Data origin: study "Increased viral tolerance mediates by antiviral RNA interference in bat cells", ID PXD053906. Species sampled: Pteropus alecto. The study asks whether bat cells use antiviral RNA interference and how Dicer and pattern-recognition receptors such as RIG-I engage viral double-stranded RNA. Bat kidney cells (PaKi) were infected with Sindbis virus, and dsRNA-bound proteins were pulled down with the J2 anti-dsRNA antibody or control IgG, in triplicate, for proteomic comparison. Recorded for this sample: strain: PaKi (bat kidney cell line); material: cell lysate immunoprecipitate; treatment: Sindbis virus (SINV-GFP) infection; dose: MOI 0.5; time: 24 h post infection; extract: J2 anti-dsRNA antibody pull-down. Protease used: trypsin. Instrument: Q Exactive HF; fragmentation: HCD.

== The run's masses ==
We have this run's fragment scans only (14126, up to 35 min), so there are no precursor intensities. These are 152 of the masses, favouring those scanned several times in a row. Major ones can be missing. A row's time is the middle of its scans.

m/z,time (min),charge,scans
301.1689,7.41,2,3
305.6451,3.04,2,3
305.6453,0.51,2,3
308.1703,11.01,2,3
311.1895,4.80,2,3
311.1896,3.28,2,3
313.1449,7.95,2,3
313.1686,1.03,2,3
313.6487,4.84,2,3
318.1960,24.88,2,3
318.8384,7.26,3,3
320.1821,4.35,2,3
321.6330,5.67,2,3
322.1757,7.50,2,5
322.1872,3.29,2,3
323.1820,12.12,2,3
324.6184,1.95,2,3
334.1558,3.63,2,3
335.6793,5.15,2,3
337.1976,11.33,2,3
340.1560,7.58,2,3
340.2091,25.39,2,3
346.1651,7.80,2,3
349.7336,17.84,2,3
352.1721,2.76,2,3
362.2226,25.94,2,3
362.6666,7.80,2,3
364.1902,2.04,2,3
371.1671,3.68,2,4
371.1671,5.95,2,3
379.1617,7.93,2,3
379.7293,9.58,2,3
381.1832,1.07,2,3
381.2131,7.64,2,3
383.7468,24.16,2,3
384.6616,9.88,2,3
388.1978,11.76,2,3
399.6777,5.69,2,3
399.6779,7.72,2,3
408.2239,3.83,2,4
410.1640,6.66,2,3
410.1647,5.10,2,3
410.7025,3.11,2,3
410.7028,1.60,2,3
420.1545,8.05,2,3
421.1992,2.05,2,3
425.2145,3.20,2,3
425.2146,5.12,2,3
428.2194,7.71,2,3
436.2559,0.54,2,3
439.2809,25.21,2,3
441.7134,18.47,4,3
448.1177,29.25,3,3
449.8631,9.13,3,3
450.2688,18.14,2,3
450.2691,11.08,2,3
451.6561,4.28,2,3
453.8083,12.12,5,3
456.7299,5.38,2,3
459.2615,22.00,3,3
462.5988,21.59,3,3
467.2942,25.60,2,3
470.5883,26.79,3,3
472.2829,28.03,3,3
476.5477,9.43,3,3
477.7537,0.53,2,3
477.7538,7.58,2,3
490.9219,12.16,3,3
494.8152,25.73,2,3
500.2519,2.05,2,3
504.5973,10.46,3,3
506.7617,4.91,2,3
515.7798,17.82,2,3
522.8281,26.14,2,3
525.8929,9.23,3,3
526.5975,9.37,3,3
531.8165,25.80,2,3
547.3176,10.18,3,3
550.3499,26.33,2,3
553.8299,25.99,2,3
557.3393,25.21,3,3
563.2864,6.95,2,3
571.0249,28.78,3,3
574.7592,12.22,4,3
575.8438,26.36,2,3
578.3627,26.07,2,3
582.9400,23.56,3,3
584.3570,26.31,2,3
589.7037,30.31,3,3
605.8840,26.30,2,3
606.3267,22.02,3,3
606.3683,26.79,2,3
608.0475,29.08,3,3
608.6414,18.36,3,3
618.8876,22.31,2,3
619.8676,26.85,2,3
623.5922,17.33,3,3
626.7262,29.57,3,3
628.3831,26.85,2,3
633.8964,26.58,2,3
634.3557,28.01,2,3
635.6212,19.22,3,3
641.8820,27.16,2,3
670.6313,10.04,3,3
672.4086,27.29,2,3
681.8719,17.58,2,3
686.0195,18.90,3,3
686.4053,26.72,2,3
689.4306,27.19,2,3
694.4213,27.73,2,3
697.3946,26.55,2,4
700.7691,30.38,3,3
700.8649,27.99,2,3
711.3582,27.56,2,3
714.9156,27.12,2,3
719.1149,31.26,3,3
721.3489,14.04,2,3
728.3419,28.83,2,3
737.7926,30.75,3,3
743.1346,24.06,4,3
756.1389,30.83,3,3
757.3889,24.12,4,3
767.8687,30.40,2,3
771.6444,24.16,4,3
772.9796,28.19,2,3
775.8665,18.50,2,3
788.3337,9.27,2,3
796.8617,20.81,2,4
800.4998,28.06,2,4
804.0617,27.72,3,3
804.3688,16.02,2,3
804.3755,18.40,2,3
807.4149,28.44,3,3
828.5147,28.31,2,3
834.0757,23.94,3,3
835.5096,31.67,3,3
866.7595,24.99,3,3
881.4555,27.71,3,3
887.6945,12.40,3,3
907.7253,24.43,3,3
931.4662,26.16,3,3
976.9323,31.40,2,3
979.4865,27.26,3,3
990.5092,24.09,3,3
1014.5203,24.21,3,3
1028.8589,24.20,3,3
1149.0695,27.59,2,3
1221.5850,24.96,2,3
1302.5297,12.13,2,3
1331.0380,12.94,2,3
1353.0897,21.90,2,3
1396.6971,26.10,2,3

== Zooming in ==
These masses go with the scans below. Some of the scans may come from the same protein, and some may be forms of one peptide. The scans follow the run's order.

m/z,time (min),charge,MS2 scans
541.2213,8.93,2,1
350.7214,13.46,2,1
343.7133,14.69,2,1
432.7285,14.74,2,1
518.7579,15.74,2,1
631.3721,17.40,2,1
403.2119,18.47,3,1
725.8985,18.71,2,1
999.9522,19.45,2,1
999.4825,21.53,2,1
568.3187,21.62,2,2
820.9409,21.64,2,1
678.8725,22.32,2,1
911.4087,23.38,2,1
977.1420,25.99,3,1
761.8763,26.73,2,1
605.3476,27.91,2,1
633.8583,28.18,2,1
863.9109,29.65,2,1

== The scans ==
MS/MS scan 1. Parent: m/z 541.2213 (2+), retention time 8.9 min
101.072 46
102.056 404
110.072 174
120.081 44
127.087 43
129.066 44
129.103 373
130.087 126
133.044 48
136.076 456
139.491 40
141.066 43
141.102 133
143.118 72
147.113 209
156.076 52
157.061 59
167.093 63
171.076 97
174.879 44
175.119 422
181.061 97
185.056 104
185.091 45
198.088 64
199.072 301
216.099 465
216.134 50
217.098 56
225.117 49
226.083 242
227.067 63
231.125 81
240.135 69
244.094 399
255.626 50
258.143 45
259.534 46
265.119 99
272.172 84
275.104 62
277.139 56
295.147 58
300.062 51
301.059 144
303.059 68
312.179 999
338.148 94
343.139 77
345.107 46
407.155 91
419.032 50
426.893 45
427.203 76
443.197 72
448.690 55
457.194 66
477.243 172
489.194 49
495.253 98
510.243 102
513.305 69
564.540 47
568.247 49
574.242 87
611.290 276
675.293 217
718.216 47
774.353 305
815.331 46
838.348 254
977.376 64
Possible sequences:
- NEYTM(+15.99)DHR (confidence 99%)
Annotation:
102.06: imm(E)
110.07: imm(H)
136.08: imm(Y)
175.12: y_1
216.10: a_2
226.08: b_2-H2O
227.07: b_2-NH3
244.09: b_2
265.12: internal-YT
312.18: y_2
338.15: y_5²⁺
407.16: b_3
427.20: y_3
510.24: y_4-CH4SO
574.24: y_4
611.29: y_5-CH4SO
675.29: y_5
774.35: y_6-CH4SO
838.35: y_6

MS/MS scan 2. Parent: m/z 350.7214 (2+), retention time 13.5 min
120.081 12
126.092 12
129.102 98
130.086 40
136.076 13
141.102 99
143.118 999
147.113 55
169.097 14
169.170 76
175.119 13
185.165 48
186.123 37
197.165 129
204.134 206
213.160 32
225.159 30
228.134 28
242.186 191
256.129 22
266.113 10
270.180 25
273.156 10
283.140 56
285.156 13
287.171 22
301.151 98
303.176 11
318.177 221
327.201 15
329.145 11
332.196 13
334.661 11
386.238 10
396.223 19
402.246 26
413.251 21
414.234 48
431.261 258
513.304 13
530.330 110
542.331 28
Possible sequences:
- GLVNGLK (confidence 45%)
Annotation:
129.10: y_1-H2O
130.09: y_1-NH3
143.12: a_2
147.11: y_1
185.17: internal-LV-CO
213.16: internal-LV
242.19: a_3
270.18: b_3
285.16: internal-NGL
327.20: internal-LVN
413.25: y_4-H2O
414.23: y_4-NH3
431.26: y_4
513.30: y_5-NH3
530.33: y_5

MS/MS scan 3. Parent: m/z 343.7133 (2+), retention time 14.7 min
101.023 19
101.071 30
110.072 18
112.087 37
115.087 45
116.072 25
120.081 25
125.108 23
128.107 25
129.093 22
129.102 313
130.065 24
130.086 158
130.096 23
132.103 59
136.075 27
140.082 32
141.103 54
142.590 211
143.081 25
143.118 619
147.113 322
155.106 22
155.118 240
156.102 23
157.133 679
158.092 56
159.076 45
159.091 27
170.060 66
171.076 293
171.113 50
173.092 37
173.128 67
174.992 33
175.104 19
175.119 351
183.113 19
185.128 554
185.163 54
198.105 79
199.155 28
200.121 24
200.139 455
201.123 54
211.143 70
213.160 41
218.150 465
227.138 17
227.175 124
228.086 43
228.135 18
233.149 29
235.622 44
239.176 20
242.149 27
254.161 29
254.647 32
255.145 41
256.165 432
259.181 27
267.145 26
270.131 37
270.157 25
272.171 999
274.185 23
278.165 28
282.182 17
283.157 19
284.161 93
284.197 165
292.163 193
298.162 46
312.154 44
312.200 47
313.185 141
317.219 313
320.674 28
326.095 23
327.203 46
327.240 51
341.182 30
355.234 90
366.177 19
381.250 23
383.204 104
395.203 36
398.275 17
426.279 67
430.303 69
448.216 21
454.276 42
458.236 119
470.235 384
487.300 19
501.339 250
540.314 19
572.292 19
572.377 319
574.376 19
Possible sequences: no peptide assigned

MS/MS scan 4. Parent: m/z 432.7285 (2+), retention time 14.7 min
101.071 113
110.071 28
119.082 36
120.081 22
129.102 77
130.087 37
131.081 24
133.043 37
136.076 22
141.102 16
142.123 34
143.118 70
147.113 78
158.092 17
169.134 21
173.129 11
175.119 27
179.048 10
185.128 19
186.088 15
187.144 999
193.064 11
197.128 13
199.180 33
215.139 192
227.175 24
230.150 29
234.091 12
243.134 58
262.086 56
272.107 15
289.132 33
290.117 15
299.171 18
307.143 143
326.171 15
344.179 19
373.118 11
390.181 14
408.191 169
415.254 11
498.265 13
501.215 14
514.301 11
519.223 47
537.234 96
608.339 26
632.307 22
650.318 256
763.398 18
Possible sequences:
- TLLETC(+57.02)K (confidence 99%)
Annotation:
129.10: y_1-H2O
130.09: y_1-NH3
133.04: imm(C(cam))
147.11: y_1
187.14: a_2
197.13: b_2-H2O
199.18: internal-LL-CO
215.14: b_2
227.18: internal-LL
234.09: internal-TC(+57.02)-CO
243.13: internal-LE
262.09: internal-TC(+57.02)
289.13: y_2-H2O
290.12: y_2-NH3
307.14: y_2
326.17: internal-LET-H2O
344.18: internal-LET
390.18: y_3-H2O
408.19: y_3
519.22: y_4-H2O
537.23: y_4
632.31: y_5-H2O
650.32: y_5
763.40: y_6

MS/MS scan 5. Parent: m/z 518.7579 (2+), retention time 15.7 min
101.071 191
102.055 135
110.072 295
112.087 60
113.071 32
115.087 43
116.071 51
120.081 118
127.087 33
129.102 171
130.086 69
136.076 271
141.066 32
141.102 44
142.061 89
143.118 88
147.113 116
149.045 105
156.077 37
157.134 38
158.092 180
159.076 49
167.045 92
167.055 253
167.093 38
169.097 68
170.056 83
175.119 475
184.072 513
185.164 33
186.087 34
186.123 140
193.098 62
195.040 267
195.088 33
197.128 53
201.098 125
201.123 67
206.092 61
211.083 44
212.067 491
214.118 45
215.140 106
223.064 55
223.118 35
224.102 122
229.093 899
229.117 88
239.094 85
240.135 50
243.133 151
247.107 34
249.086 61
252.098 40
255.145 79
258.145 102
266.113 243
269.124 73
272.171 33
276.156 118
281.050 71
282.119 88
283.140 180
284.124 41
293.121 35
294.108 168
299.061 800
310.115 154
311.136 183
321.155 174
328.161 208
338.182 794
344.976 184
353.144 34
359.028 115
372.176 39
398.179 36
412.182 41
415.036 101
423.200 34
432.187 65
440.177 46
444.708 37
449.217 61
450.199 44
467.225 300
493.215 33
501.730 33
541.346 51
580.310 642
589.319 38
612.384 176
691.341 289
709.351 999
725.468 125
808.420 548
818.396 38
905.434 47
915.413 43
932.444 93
Possible sequences:
- NNVEIEYR (confidence 99%)
Annotation:
102.06: imm(E)
112.09: imm(R-NH3)
136.08: imm(Y)
158.09: y_1-NH3
175.12: y_1
186.12: internal-NV-CO
201.10: a_2
201.12: internal-VE-CO
211.08: b_2-H2O
212.07: b_2-NH3
214.12: internal-NV
215.14: internal-EI-CO
229.09: b_2
229.12: internal-VE
243.13: internal-EI
311.14: b_3-NH3
321.16: y_2-NH3
328.16: b_3
338.18: y_2
372.18: internal-EIE
440.18: b_4-NH3
449.22: y_3-H2O
450.20: y_3-NH3
467.23: y_3
580.31: y_4
691.34: y_5-H2O
709.35: y_5
808.42: y_6
905.43: y_7-NH3

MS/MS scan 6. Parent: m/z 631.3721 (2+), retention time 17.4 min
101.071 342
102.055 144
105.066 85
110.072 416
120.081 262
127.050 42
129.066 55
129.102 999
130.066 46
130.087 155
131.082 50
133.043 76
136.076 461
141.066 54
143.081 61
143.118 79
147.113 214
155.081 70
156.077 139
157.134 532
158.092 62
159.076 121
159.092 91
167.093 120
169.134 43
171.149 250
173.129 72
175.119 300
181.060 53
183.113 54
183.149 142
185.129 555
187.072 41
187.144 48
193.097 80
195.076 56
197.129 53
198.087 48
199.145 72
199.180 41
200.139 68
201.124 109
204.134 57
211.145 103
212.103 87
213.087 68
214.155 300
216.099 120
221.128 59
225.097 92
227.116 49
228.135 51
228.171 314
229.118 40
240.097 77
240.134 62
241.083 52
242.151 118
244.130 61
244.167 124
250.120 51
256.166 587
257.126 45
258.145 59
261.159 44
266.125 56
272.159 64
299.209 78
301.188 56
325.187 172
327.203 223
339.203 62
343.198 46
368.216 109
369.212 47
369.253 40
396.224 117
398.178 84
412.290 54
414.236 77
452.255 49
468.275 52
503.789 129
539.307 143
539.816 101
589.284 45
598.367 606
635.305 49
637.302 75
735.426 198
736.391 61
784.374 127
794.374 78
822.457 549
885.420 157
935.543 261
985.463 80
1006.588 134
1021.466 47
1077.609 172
Possible sequences:
- ALAALSHPNIVR (confidence 99%)
Annotation:
110.07: imm(H)
157.13: a_2
158.09: y_1-NH3
175.12: y_1
185.13: b_2
228.17: a_3
256.17: b_3
272.16: internal-ALS
299.21: a_4
325.19: internal-PNI
327.20: b_4
343.20: internal-AALS
368.22: y_6²⁺
369.25: internal-LAAL
468.28: y_8²⁺
503.79: y_9²⁺
539.31: y_10²⁺
598.37: y_5
735.43: y_6
822.46: y_7
935.54: y_8
1006.59: y_9
1077.61: y_10

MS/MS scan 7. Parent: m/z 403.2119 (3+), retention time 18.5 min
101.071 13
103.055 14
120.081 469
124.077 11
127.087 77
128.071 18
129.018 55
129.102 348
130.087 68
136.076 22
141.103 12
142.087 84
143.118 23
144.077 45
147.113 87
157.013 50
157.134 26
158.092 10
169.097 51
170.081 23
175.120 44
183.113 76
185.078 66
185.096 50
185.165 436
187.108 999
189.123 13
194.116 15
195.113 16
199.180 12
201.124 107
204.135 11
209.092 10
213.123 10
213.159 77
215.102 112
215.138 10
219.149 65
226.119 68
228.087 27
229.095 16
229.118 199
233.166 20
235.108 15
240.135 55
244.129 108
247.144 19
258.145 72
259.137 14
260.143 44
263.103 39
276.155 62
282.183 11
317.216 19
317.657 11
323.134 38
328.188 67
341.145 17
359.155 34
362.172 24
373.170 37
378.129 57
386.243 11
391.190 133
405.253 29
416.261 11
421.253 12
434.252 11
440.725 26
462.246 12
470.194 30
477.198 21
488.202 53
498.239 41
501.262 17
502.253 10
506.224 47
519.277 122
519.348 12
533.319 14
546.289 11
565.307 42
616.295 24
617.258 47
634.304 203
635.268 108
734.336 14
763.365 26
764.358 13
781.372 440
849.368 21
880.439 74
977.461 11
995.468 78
Possible sequences:
- VLDVFDDKEK (confidence 99%)
Annotation:
120.08: imm(F)
129.10: y_1-H2O
130.09: y_1-NH3
147.11: y_1
185.17: a_2
187.11: internal-DV-CO
194.12: y_3-NH3²⁺
201.12: internal-LD-CO
213.16: b_2
215.10: internal-DV
219.15: internal-VF-CO
229.12: internal-LD
235.11: internal-FD-CO
244.13: internal-DK
247.14: internal-VF
258.15: y_2-H2O
260.14: y_4²⁺
263.10: internal-FD
276.16: y_2
317.66: y_5²⁺
328.19: b_3
359.16: internal-DDK
362.17: internal-DVF
373.17: internal-DKE
378.13: internal-FDD
386.24: y_3-H2O
391.19: y_6²⁺
440.73: y_7²⁺
477.20: internal-DVFD
488.20: internal-DDKE
498.24: y_8²⁺
501.26: y_4-H2O
502.25: y_4-NH3
506.22: internal-FDDK
519.28: y_4
616.30: y_5-H2O
634.30: y_5
763.37: y_6-H2O
781.37: y_6
880.44: y_7
977.46: y_8-H2O
995.47: y_8

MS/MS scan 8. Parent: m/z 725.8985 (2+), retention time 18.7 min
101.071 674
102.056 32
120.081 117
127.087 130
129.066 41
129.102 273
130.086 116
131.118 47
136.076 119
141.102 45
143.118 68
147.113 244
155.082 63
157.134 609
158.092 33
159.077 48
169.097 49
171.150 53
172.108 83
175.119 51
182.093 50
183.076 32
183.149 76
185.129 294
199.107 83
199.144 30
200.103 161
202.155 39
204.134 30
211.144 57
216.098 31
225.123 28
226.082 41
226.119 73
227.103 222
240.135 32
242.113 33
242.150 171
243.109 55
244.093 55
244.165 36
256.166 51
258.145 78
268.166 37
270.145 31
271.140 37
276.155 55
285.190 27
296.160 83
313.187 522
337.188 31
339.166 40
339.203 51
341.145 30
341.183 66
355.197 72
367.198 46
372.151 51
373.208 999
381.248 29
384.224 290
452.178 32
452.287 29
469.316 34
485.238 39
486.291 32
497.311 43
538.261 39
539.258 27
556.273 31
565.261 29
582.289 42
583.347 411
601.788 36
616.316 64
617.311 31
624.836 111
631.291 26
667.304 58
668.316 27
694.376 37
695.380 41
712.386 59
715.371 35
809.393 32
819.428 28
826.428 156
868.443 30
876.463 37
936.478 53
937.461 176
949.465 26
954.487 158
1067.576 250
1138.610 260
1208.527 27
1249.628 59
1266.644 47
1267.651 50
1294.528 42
Possible sequences:
- ALQALQNEPLPEK (confidence 80%)
- ALQALQNEPIPEK (confidence 15%)
Annotation (first sequence):
101.07: imm(Q)
102.06: imm(E)
129.10: y_1-H2O
130.09: y_1-NH3
147.11: y_1
157.13: a_2
172.11: internal-QA-CO
183.15: internal-PL-CO
185.13: b_2
199.11: internal-EP-CO
200.10: internal-QA
211.14: internal-PL
216.10: internal-NE-CO
226.08: internal-NE-H2O
227.10: internal-EP
242.15: internal-LQ
243.11: internal-QN
244.09: internal-NE
258.15: y_2-H2O
276.16: y_2
285.19: a_3
296.16: b_3-NH3
313.19: b_3
341.15: internal-NEP
355.20: y_3-H2O
367.20: b_4-NH3
372.15: internal-QNE
373.21: y_3
384.22: b_4
469.32: a_5
485.24: internal-LQNE
486.29: y_4
497.31: b_5
583.35: y_5
624.84: y_11-H2O²⁺
694.38: y_6-H2O
712.39: y_6
809.39: y_7-NH3
826.43: y_7
868.44: b_8
936.48: y_8-H2O
937.46: y_8-NH3
954.49: y_8
1067.58: y_9
1138.61: y_10
1249.63: y_11-NH3

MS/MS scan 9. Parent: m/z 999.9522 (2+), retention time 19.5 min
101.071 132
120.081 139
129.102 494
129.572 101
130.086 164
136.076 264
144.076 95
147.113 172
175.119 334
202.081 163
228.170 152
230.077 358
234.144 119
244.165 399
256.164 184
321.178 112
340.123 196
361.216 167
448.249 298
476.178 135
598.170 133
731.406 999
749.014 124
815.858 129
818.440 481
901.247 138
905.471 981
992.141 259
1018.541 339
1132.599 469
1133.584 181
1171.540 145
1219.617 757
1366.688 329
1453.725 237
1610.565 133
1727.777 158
Possible sequences:
- NDNSDSFSNLSSPSVSSVR (confidence 99%)
Annotation:
120.08: imm(F)
175.12: y_1
202.08: a_2
230.08: b_2
361.22: y_3
448.25: y_4
731.41: y_7
818.44: y_8
905.47: y_9
1018.54: y_10
1132.60: y_11
1219.62: y_12
1366.69: y_13
1453.73: y_14

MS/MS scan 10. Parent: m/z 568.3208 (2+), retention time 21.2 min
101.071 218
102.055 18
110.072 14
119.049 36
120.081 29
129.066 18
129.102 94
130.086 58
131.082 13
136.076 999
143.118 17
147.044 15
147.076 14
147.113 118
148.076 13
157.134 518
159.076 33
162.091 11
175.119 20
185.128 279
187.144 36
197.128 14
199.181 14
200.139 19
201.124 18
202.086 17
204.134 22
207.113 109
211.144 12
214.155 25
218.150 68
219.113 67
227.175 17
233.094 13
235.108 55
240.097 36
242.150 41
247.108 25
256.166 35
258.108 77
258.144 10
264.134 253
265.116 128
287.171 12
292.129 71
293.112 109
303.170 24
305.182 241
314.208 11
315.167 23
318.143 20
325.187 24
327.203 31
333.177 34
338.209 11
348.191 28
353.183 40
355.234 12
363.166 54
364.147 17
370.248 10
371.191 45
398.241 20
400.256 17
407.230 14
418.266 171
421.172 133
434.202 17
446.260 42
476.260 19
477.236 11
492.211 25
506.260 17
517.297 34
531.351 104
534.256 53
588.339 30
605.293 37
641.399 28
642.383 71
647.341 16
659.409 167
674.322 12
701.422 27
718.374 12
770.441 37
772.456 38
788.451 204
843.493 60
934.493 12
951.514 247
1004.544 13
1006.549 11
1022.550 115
Possible sequences:
- LAYEQILSAK (confidence 99%)
Annotation:
101.07: imm(Q)
102.06: imm(E)
129.10: y_1-H2O
130.09: y_1-NH3
131.08: internal-SA-CO
136.08: imm(Y)
147.11: y_1
157.13: a_2
159.08: internal-SA
185.13: b_2
199.18: internal-IL-CO
200.14: y_2-H2O
201.12: y_2-NH3
207.11: internal-AY-CO
214.16: internal-QI-CO
218.15: y_2
227.18: internal-IL
235.11: internal-AY
240.10: internal-EQ-H2O
242.15: internal-QI
258.11: internal-EQ
265.12: internal-YE-CO
287.17: y_3-H2O
293.11: internal-YE
305.18: y_3
314.21: internal-ILS
348.19: b_3
353.18: internal-EQI-H2O
355.23: internal-QIL
364.15: internal-AYE
371.19: internal-EQI
400.26: y_4-H2O
418.27: y_4
421.17: internal-YEQ
476.26: y_8²⁺
477.24: b_4
492.21: internal-AYEQ
531.35: y_5
534.26: internal-YEQI
605.29: b_5
641.40: y_6-H2O
642.38: y_6-NH3
659.41: y_6
718.37: b_6
770.44: y_7-H2O
788.45: y_7
934.49: y_8-NH3
951.51: y_8
1004.54: y_9-H2O
1022.55: y_9

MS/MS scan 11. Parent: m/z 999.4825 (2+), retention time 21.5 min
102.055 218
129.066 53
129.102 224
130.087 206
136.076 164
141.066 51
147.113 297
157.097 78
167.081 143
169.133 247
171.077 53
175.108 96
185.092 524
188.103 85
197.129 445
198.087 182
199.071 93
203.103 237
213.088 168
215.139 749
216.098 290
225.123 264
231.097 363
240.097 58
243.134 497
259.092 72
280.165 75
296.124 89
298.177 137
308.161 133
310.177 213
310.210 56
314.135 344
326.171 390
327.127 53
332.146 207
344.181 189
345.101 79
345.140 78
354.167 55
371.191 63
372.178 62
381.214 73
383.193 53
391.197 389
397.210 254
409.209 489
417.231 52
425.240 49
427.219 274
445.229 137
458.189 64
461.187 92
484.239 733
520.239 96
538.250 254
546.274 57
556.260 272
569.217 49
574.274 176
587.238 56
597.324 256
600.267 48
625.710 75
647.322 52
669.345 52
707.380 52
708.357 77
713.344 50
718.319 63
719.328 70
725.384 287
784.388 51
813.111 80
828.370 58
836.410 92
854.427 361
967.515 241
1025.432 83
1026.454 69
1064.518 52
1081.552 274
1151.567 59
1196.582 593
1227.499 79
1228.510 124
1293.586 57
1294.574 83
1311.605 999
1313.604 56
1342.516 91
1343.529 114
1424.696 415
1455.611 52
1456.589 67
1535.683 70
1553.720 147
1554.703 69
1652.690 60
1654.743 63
Possible sequences:
- ELTTEIDS(+27.99)NIEQISSYK (confidence 90%)
Annotation:
102.06: a_1
129.10: y_1-H2O
130.09: y_1-NH3
136.08: imm(Y)
147.11: y_1
175.11: internal-TT-CO
185.09: internal-TT-H2O
203.10: internal-TT
213.09: internal-TE-H2O
215.14: a_2
225.12: b_2-H2O
231.10: internal-TE
243.13: b_2
310.18: y_2
314.14: internal-TTE-H2O
326.17: b_3-H2O
332.15: internal-TTE
344.18: b_3
371.19: internal-IEQ
397.21: y_3
427.22: b_4-H2O
445.23: b_4
458.19: internal-IDS(+27.99)N
484.24: y_4
546.27: a_5
556.26: b_5-H2O
574.27: b_5
597.32: y_5
669.35: b_6-H2O
707.38: y_6-H2O
708.36: y_6-NH3
725.38: y_6
836.41: y_7-H2O
854.43: y_7
967.52: y_8
1064.52: y_9-NH3
1081.55: y_9
1196.58: y_10
1293.59: y_11-H2O
1294.57: y_11-NH3
1311.61: y_11
1424.70: y_12
1553.72: y_13

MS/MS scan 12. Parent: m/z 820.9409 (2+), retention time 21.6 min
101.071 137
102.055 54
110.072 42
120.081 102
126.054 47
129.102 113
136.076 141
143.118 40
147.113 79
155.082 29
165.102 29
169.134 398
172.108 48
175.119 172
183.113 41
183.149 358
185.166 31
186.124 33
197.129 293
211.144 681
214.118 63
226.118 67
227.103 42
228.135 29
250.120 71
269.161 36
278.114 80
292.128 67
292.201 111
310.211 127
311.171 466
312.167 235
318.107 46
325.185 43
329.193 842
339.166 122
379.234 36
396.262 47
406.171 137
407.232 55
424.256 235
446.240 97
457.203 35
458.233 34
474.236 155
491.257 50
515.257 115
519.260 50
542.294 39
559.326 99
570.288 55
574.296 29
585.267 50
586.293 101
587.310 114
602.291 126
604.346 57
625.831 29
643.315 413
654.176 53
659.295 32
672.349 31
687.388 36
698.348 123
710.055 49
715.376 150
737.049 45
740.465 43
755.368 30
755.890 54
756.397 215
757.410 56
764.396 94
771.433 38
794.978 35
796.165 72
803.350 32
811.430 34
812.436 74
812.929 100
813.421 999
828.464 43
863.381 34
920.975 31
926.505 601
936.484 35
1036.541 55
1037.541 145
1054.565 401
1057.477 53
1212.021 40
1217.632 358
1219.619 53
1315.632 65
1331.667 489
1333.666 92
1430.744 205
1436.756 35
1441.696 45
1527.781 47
Possible sequences:
- LPVNYQLGLGAGEPGR (confidence 99%)
Annotation:
101.07: imm(Q)
102.06: imm(E)
136.08: imm(Y)
155.08: internal-PG
169.13: internal-PV-CO
175.12: y_1
183.15: a_2
186.12: internal-VN-CO
197.13: internal-PV
211.14: b_2
214.12: internal-VN
227.10: internal-EP
228.14: internal-GLG
250.12: internal-NY-CO
278.11: internal-NY
292.13: internal-YQ
292.20: b_3-H2O
310.21: b_3
311.17: internal-PVN
312.17: y_3-NH3
329.19: y_3
396.26: a_4
406.17: internal-NYQ
407.23: b_4-NH3
424.26: b_4
458.23: y_4
474.24: internal-PVNY
515.26: y_5
519.26: internal-NYQL
559.33: a_5
570.29: b_5-NH3
586.29: y_6
587.31: b_5
602.29: internal-PVNYQ
643.32: y_7
698.35: b_6-NH3
715.38: b_6
755.89: y_15-NH3²⁺
756.40: y_8
764.40: y_15²⁺
811.43: b_7-NH3
812.44: prec-NH3²⁺
813.42: y_9
828.46: b_7
926.51: y_10
1036.54: y_11-H2O
1037.54: y_11-NH3
1054.57: y_11
1217.63: y_12
1331.67: y_13
1430.74: y_14
1527.78: y_15

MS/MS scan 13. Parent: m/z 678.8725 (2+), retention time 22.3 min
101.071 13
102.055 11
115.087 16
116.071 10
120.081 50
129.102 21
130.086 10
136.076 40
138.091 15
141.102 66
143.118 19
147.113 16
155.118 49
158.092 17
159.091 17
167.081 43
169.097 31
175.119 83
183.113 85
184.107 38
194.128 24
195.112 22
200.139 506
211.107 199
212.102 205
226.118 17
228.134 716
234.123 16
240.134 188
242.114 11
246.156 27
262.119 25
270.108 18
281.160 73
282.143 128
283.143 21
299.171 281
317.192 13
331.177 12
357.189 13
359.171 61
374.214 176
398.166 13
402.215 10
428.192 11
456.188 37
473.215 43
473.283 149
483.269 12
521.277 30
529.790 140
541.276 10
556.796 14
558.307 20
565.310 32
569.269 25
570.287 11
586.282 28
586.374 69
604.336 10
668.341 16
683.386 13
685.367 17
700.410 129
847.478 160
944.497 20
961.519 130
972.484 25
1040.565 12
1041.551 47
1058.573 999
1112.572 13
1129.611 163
Possible sequences:
- NLAPNFNLVGAAR (confidence 99%)
Annotation:
120.08: imm(F)
141.10: internal-AP-CO
158.09: y_1-NH3
169.10: internal-AP
175.12: y_1
184.11: internal-PN-CO
200.14: a_2
211.11: b_2-NH3
212.10: internal-PN
228.13: b_2
234.12: internal-NF-CO
246.16: y_2
262.12: internal-NF
281.16: b_3-H2O
282.14: b_3-NH3
299.17: b_3
317.19: y_3
357.19: y_4-NH3
359.17: internal-PNF
374.21: y_4
473.22: internal-PNFN
473.28: y_5
521.28: y_10-NH3²⁺
529.79: y_10²⁺
556.80: y_11-NH3²⁺
565.31: y_11²⁺
683.39: y_7-NH3
685.37: internal-PNFNLV
700.41: y_7
847.48: y_8
944.50: y_9-NH3
961.52: y_9
1041.55: y_10-NH3
1058.57: y_10
1129.61: y_11

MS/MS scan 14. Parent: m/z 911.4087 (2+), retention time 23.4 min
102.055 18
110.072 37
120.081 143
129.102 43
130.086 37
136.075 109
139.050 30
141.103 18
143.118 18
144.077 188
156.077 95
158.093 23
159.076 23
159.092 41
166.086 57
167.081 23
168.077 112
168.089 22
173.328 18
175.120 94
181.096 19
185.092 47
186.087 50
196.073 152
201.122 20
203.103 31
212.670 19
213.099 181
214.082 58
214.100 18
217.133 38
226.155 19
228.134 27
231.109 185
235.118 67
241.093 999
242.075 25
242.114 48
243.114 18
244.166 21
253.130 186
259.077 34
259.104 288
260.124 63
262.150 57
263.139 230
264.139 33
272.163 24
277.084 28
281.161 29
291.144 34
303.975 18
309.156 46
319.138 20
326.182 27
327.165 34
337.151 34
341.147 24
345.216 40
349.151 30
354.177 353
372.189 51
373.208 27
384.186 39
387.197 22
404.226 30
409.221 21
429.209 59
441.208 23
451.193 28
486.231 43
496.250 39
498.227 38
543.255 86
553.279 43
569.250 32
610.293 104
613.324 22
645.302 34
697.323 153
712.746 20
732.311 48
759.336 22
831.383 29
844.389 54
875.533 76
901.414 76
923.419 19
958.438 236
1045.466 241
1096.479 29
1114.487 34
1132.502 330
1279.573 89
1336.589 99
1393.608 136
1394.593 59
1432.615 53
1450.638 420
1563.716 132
Possible sequences:
- (+57.02)-GSGIGGFSSGGGFSGGSFSR (confidence 75%)
Annotation:
120.08: imm(F)
158.09: y_1-NH3
175.12: y_1
228.13: internal-GIG
231.11: a_3
241.09: b_3-H2O
259.10: b_3
262.15: y_2
319.14: internal-GGGF
349.15: internal-GGFS
354.18: b_4-H2O
372.19: b_4
409.22: y_3
429.21: b_5
486.23: b_6
496.25: y_4
553.28: y_5
610.29: y_6
697.32: y_7
844.39: y_8
901.41: y_9
958.44: y_10
1336.59: y_14
1393.61: y_15
1432.62: y_16-H2O
1450.64: y_16
1563.72: y_17

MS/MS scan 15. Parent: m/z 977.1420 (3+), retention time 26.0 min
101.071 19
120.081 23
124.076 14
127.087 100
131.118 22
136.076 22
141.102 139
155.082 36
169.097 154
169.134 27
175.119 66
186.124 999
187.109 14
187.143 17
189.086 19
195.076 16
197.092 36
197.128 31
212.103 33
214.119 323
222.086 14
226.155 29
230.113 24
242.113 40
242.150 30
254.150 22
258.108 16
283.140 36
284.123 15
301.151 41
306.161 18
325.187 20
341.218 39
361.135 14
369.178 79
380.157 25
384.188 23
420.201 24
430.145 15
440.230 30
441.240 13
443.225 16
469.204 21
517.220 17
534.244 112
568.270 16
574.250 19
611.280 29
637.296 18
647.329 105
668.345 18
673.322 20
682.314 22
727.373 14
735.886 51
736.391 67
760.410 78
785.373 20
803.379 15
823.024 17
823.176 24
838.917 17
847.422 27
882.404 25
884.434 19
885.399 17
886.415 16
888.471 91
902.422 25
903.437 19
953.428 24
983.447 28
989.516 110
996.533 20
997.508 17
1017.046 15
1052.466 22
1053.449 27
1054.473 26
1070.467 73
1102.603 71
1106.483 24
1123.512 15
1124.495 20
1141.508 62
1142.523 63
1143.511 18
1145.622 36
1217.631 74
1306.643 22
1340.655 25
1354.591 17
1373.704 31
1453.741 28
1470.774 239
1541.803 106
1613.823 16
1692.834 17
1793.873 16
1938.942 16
Possible sequences:
- NVNTGDVNVEM(+15.99)NAAPGIDLTQLLNNMR (confidence 65%)
- NVNTGDVNVEMNAAP(+15.99)GIDLTQLLNNMR (confidence 25%)
Annotation (first sequence):
101.07: imm(Q)
127.09: internal-PG-CO
141.10: internal-AP-CO
155.08: internal-PG
169.10: internal-AP
175.12: y_1
186.12: a_2
197.09: b_2-NH3
212.10: internal-TQ-H2O
214.12: b_2
230.11: internal-TQ
242.15: internal-QL
306.16: y_2
341.22: internal-LLN
420.20: y_3
469.20: b_5-NH3
517.22: y_4-NH3
534.24: y_4
647.33: y_5
682.31: b_7-H2O
760.41: y_6
888.47: y_7
989.52: y_8
1102.60: y_9
1217.63: y_10

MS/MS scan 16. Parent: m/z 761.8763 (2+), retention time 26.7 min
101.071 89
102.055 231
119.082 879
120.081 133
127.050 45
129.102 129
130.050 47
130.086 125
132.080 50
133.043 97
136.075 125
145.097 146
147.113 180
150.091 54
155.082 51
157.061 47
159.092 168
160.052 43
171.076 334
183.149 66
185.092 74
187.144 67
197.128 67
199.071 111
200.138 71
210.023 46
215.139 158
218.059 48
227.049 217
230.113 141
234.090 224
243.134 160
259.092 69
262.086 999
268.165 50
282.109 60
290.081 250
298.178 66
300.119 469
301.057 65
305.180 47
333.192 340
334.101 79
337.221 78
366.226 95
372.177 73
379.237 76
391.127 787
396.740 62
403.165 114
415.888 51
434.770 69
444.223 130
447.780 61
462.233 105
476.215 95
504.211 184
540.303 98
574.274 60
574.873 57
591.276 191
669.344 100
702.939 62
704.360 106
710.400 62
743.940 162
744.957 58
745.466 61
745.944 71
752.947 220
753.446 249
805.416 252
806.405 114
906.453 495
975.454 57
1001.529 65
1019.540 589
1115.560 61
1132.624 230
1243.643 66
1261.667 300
Possible sequences:
- TC(+57.02)EILTTLEEWK (confidence 99%)
Annotation:
102.06: imm(E)
129.10: y_1-H2O
130.09: y_1-NH3
133.04: imm(C(cam))
147.11: y_1
159.09: imm(W)
187.14: internal-LT-CO
197.13: internal-LT-H2O
215.14: internal-LT
234.09: a_2
243.13: internal-EI
259.09: internal-EE
262.09: b_2
290.08: internal-C(+57.02)E
333.19: y_2
372.18: internal-LEE
391.13: b_3
403.17: internal-C(+57.02)EI
444.22: y_3-H2O
462.23: y_3
476.22: a_4
504.21: b_4
591.28: y_4
704.36: y_5
906.45: y_7
1001.53: y_8-H2O
1019.54: y_8
1132.62: y_9
1261.67: y_10

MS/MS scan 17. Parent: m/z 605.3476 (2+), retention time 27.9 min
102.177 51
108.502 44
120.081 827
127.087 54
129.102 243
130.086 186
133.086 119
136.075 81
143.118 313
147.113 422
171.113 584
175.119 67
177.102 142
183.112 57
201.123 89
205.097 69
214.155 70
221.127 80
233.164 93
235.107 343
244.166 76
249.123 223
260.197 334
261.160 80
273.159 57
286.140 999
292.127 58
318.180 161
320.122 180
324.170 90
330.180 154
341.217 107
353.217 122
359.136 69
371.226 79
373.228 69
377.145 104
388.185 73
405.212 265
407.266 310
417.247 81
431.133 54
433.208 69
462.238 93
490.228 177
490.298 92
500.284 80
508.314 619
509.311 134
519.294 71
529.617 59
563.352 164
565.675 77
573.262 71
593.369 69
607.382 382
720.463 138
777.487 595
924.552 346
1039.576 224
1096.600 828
Possible sequences:
- IGDFGLVTFLK (confidence 99%)
Annotation:
120.08: imm(F)
129.10: y_1-H2O
130.09: y_1-NH3
143.12: a_2
147.11: y_1
171.11: b_2
177.10: internal-FG-CO
183.11: internal-VT-H2O
201.12: internal-VT
205.10: internal-FG
221.13: internal-TF-CO
233.16: internal-FL-CO
249.12: internal-TF
260.20: y_2
261.16: internal-FL
286.14: b_3
318.18: internal-FGL
320.12: internal-GDF
371.23: internal-GLVT
377.15: internal-GDFG
405.21: a_4
407.27: y_3
417.25: internal-FGLV
433.21: b_4
490.23: b_5
490.30: y_4-H2O
508.31: y_4
607.38: y_5
720.46: y_6
777.49: y_7
924.55: y_8
1039.58: y_9
1096.60: y_10

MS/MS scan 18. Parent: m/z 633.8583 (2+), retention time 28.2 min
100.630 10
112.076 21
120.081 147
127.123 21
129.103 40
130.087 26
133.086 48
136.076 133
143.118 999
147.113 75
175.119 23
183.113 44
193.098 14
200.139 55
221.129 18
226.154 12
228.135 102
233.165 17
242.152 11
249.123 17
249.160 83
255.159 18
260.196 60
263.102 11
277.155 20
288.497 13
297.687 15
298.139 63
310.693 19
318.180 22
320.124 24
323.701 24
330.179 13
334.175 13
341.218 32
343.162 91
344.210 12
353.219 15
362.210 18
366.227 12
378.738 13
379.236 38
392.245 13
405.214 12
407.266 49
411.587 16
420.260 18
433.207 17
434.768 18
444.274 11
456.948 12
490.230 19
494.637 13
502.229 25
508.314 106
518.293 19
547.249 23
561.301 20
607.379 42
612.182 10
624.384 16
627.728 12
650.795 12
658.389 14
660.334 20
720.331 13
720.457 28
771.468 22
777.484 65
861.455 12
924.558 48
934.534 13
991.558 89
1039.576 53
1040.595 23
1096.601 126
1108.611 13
Compared with scan 17, this peptide measures about 57.02 Da heavier. Recurring here: scan 17's y_3, y_4, y_5, y_6, y_7, y_8, y_9 and y_10. Shifted by that mass: scan 17's b_2 to 228.14, b_3 to 343.16, b_4 to 490.23, b_5 to 547.25.
Possible sequences:
- (+57.02)-IGDFGLVTFLK (confidence 85%)
Annotation:
120.08: imm(F)
129.10: y_1-H2O
130.09: y_1-NH3
143.12: a_1
147.11: y_1
200.14: a_2
221.13: internal-TF-CO
228.14: b_2
249.12: internal-TF
260.20: y_2
263.10: internal-DF
318.18: internal-FGL
320.12: internal-GDF
343.16: b_3
362.21: internal-TFL
407.27: y_3
433.21: internal-DFGL
490.23: b_4
508.31: y_4
547.25: b_5
607.38: y_5
660.33: b_6
720.46: y_6
777.48: y_7
924.56: y_8
1039.58: y_9
1096.60: y_10

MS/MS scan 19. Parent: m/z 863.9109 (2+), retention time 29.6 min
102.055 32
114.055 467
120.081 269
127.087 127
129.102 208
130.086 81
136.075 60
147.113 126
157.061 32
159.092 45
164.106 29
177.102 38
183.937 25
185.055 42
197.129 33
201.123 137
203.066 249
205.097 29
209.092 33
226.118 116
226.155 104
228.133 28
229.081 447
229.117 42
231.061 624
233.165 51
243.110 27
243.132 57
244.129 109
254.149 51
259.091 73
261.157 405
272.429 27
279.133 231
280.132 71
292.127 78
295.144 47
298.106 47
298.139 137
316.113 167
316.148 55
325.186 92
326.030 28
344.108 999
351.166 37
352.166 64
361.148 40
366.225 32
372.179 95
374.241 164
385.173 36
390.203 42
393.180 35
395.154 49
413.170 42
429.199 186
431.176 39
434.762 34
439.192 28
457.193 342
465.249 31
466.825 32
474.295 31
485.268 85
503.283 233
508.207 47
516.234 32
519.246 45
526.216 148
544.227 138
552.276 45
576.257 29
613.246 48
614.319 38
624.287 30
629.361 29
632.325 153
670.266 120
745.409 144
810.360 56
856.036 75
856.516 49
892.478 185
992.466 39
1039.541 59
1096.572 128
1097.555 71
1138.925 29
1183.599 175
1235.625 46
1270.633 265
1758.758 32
Possible sequences:
- (+42.01)-ADDLSSGFFLEELNK (confidence 99%)
Annotation:
102.06: imm(E)
114.06: b_1
120.08: imm(F)
129.10: y_1-H2O
130.09: y_1-NH3
147.11: y_1
177.10: internal-GF-CO
201.12: internal-LS
203.07: internal-DD-CO
205.10: internal-GF
228.13: internal-LN
229.08: b_2
229.12: internal-DL
231.06: internal-DD
243.13: internal-LE
244.13: y_2-NH3
259.09: internal-EE
261.16: y_2
292.13: internal-SGF
295.14: internal-FF
298.14: internal-DLS-H2O
316.11: a_3
316.15: internal-DLS
344.11: b_3
352.17: internal-GFF
372.18: internal-LEE
374.24: y_3
390.20: internal-FLE
429.20: a_4
431.18: internal-DDLS
457.19: b_4
465.25: internal-GFFL
485.27: y_4-H2O
503.28: y_4
516.23: a_5
519.25: internal-FLEE
526.22: b_5-H2O
544.23: b_5
613.25: b_6-H2O
614.32: y_5-H2O
632.33: y_5
670.27: b_7-H2O
745.41: y_6
892.48: y_7
1039.54: y_8
1096.57: y_9
1183.60: y_10
1270.63: y_11

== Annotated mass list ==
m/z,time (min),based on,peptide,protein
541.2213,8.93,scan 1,NEYTM(+15.99)DHR,PKR
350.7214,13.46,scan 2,GLVNGLK (only a guess),-
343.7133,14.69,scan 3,unassigned,-
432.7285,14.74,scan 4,TLLETC(+57.02)K,PKR
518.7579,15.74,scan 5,NNVEIEYR,PKR
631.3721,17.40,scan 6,ALAALSHPNIVR,PKR
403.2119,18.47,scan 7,VLDVFDDKEK,PKR
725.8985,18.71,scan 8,ALQALQNEPLPEK (I or L uncertain),Double-stranded RNA-binding protein Staufen homolog 2 (L5JV91)
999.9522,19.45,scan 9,NDNSDSFSNLSSPSVSSVR,PKR
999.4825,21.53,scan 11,ELTTEIDS(+27.99)NIEQISSYK,"Keratin, type I cytoskeletal 10 (L5JQ41) (or a close relative)"
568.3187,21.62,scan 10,LAYEQILSAK,PKR
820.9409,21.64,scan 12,LPVNYQLGLGAGEPGR,PKR
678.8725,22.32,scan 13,NLAPNFNLVGAAR,PKR
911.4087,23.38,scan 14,(+57.02)-GSGIGGFSSGGGFSGGSFSR (uncertain),-
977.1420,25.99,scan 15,NVNTGDVNVEM(+15.99)NAAPGIDLTQLLNNMR (site uncertain),"Keratin, type I cytoskeletal 10 (L5JQ41) (or a close relative)"
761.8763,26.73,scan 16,TC(+57.02)EILTTLEEWK,PKR
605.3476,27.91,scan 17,IGDFGLVTFLK,PKR
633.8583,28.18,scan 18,(+57.02)-IGDFGLVTFLK,PKR
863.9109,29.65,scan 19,(+42.01)-ADDLSSGFFLEELNK,PKR

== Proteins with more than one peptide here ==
- Scans 1, 4, 5, 6, 7, 9, 10, 12, 13, 16, 17, 18 and 19: 12 peptides of Interferon-induced, double-stranded RNA-activated protein kinase (PKR, R9RIQ6). These scans cover residues 2-16, 21-28, 113-128, 158-167, 214-232, 243-263, 312-323, 418-428, 475-481, 491-500 and 517-528 of its 539 residues.
- Scans 11 and 15: 2 peptides of Keratin, type I cytoskeletal 10 (PAL_GLEAN10019584, L5JQ41). These scans cover residues 294-320 and 344-360 of its 1321 residues.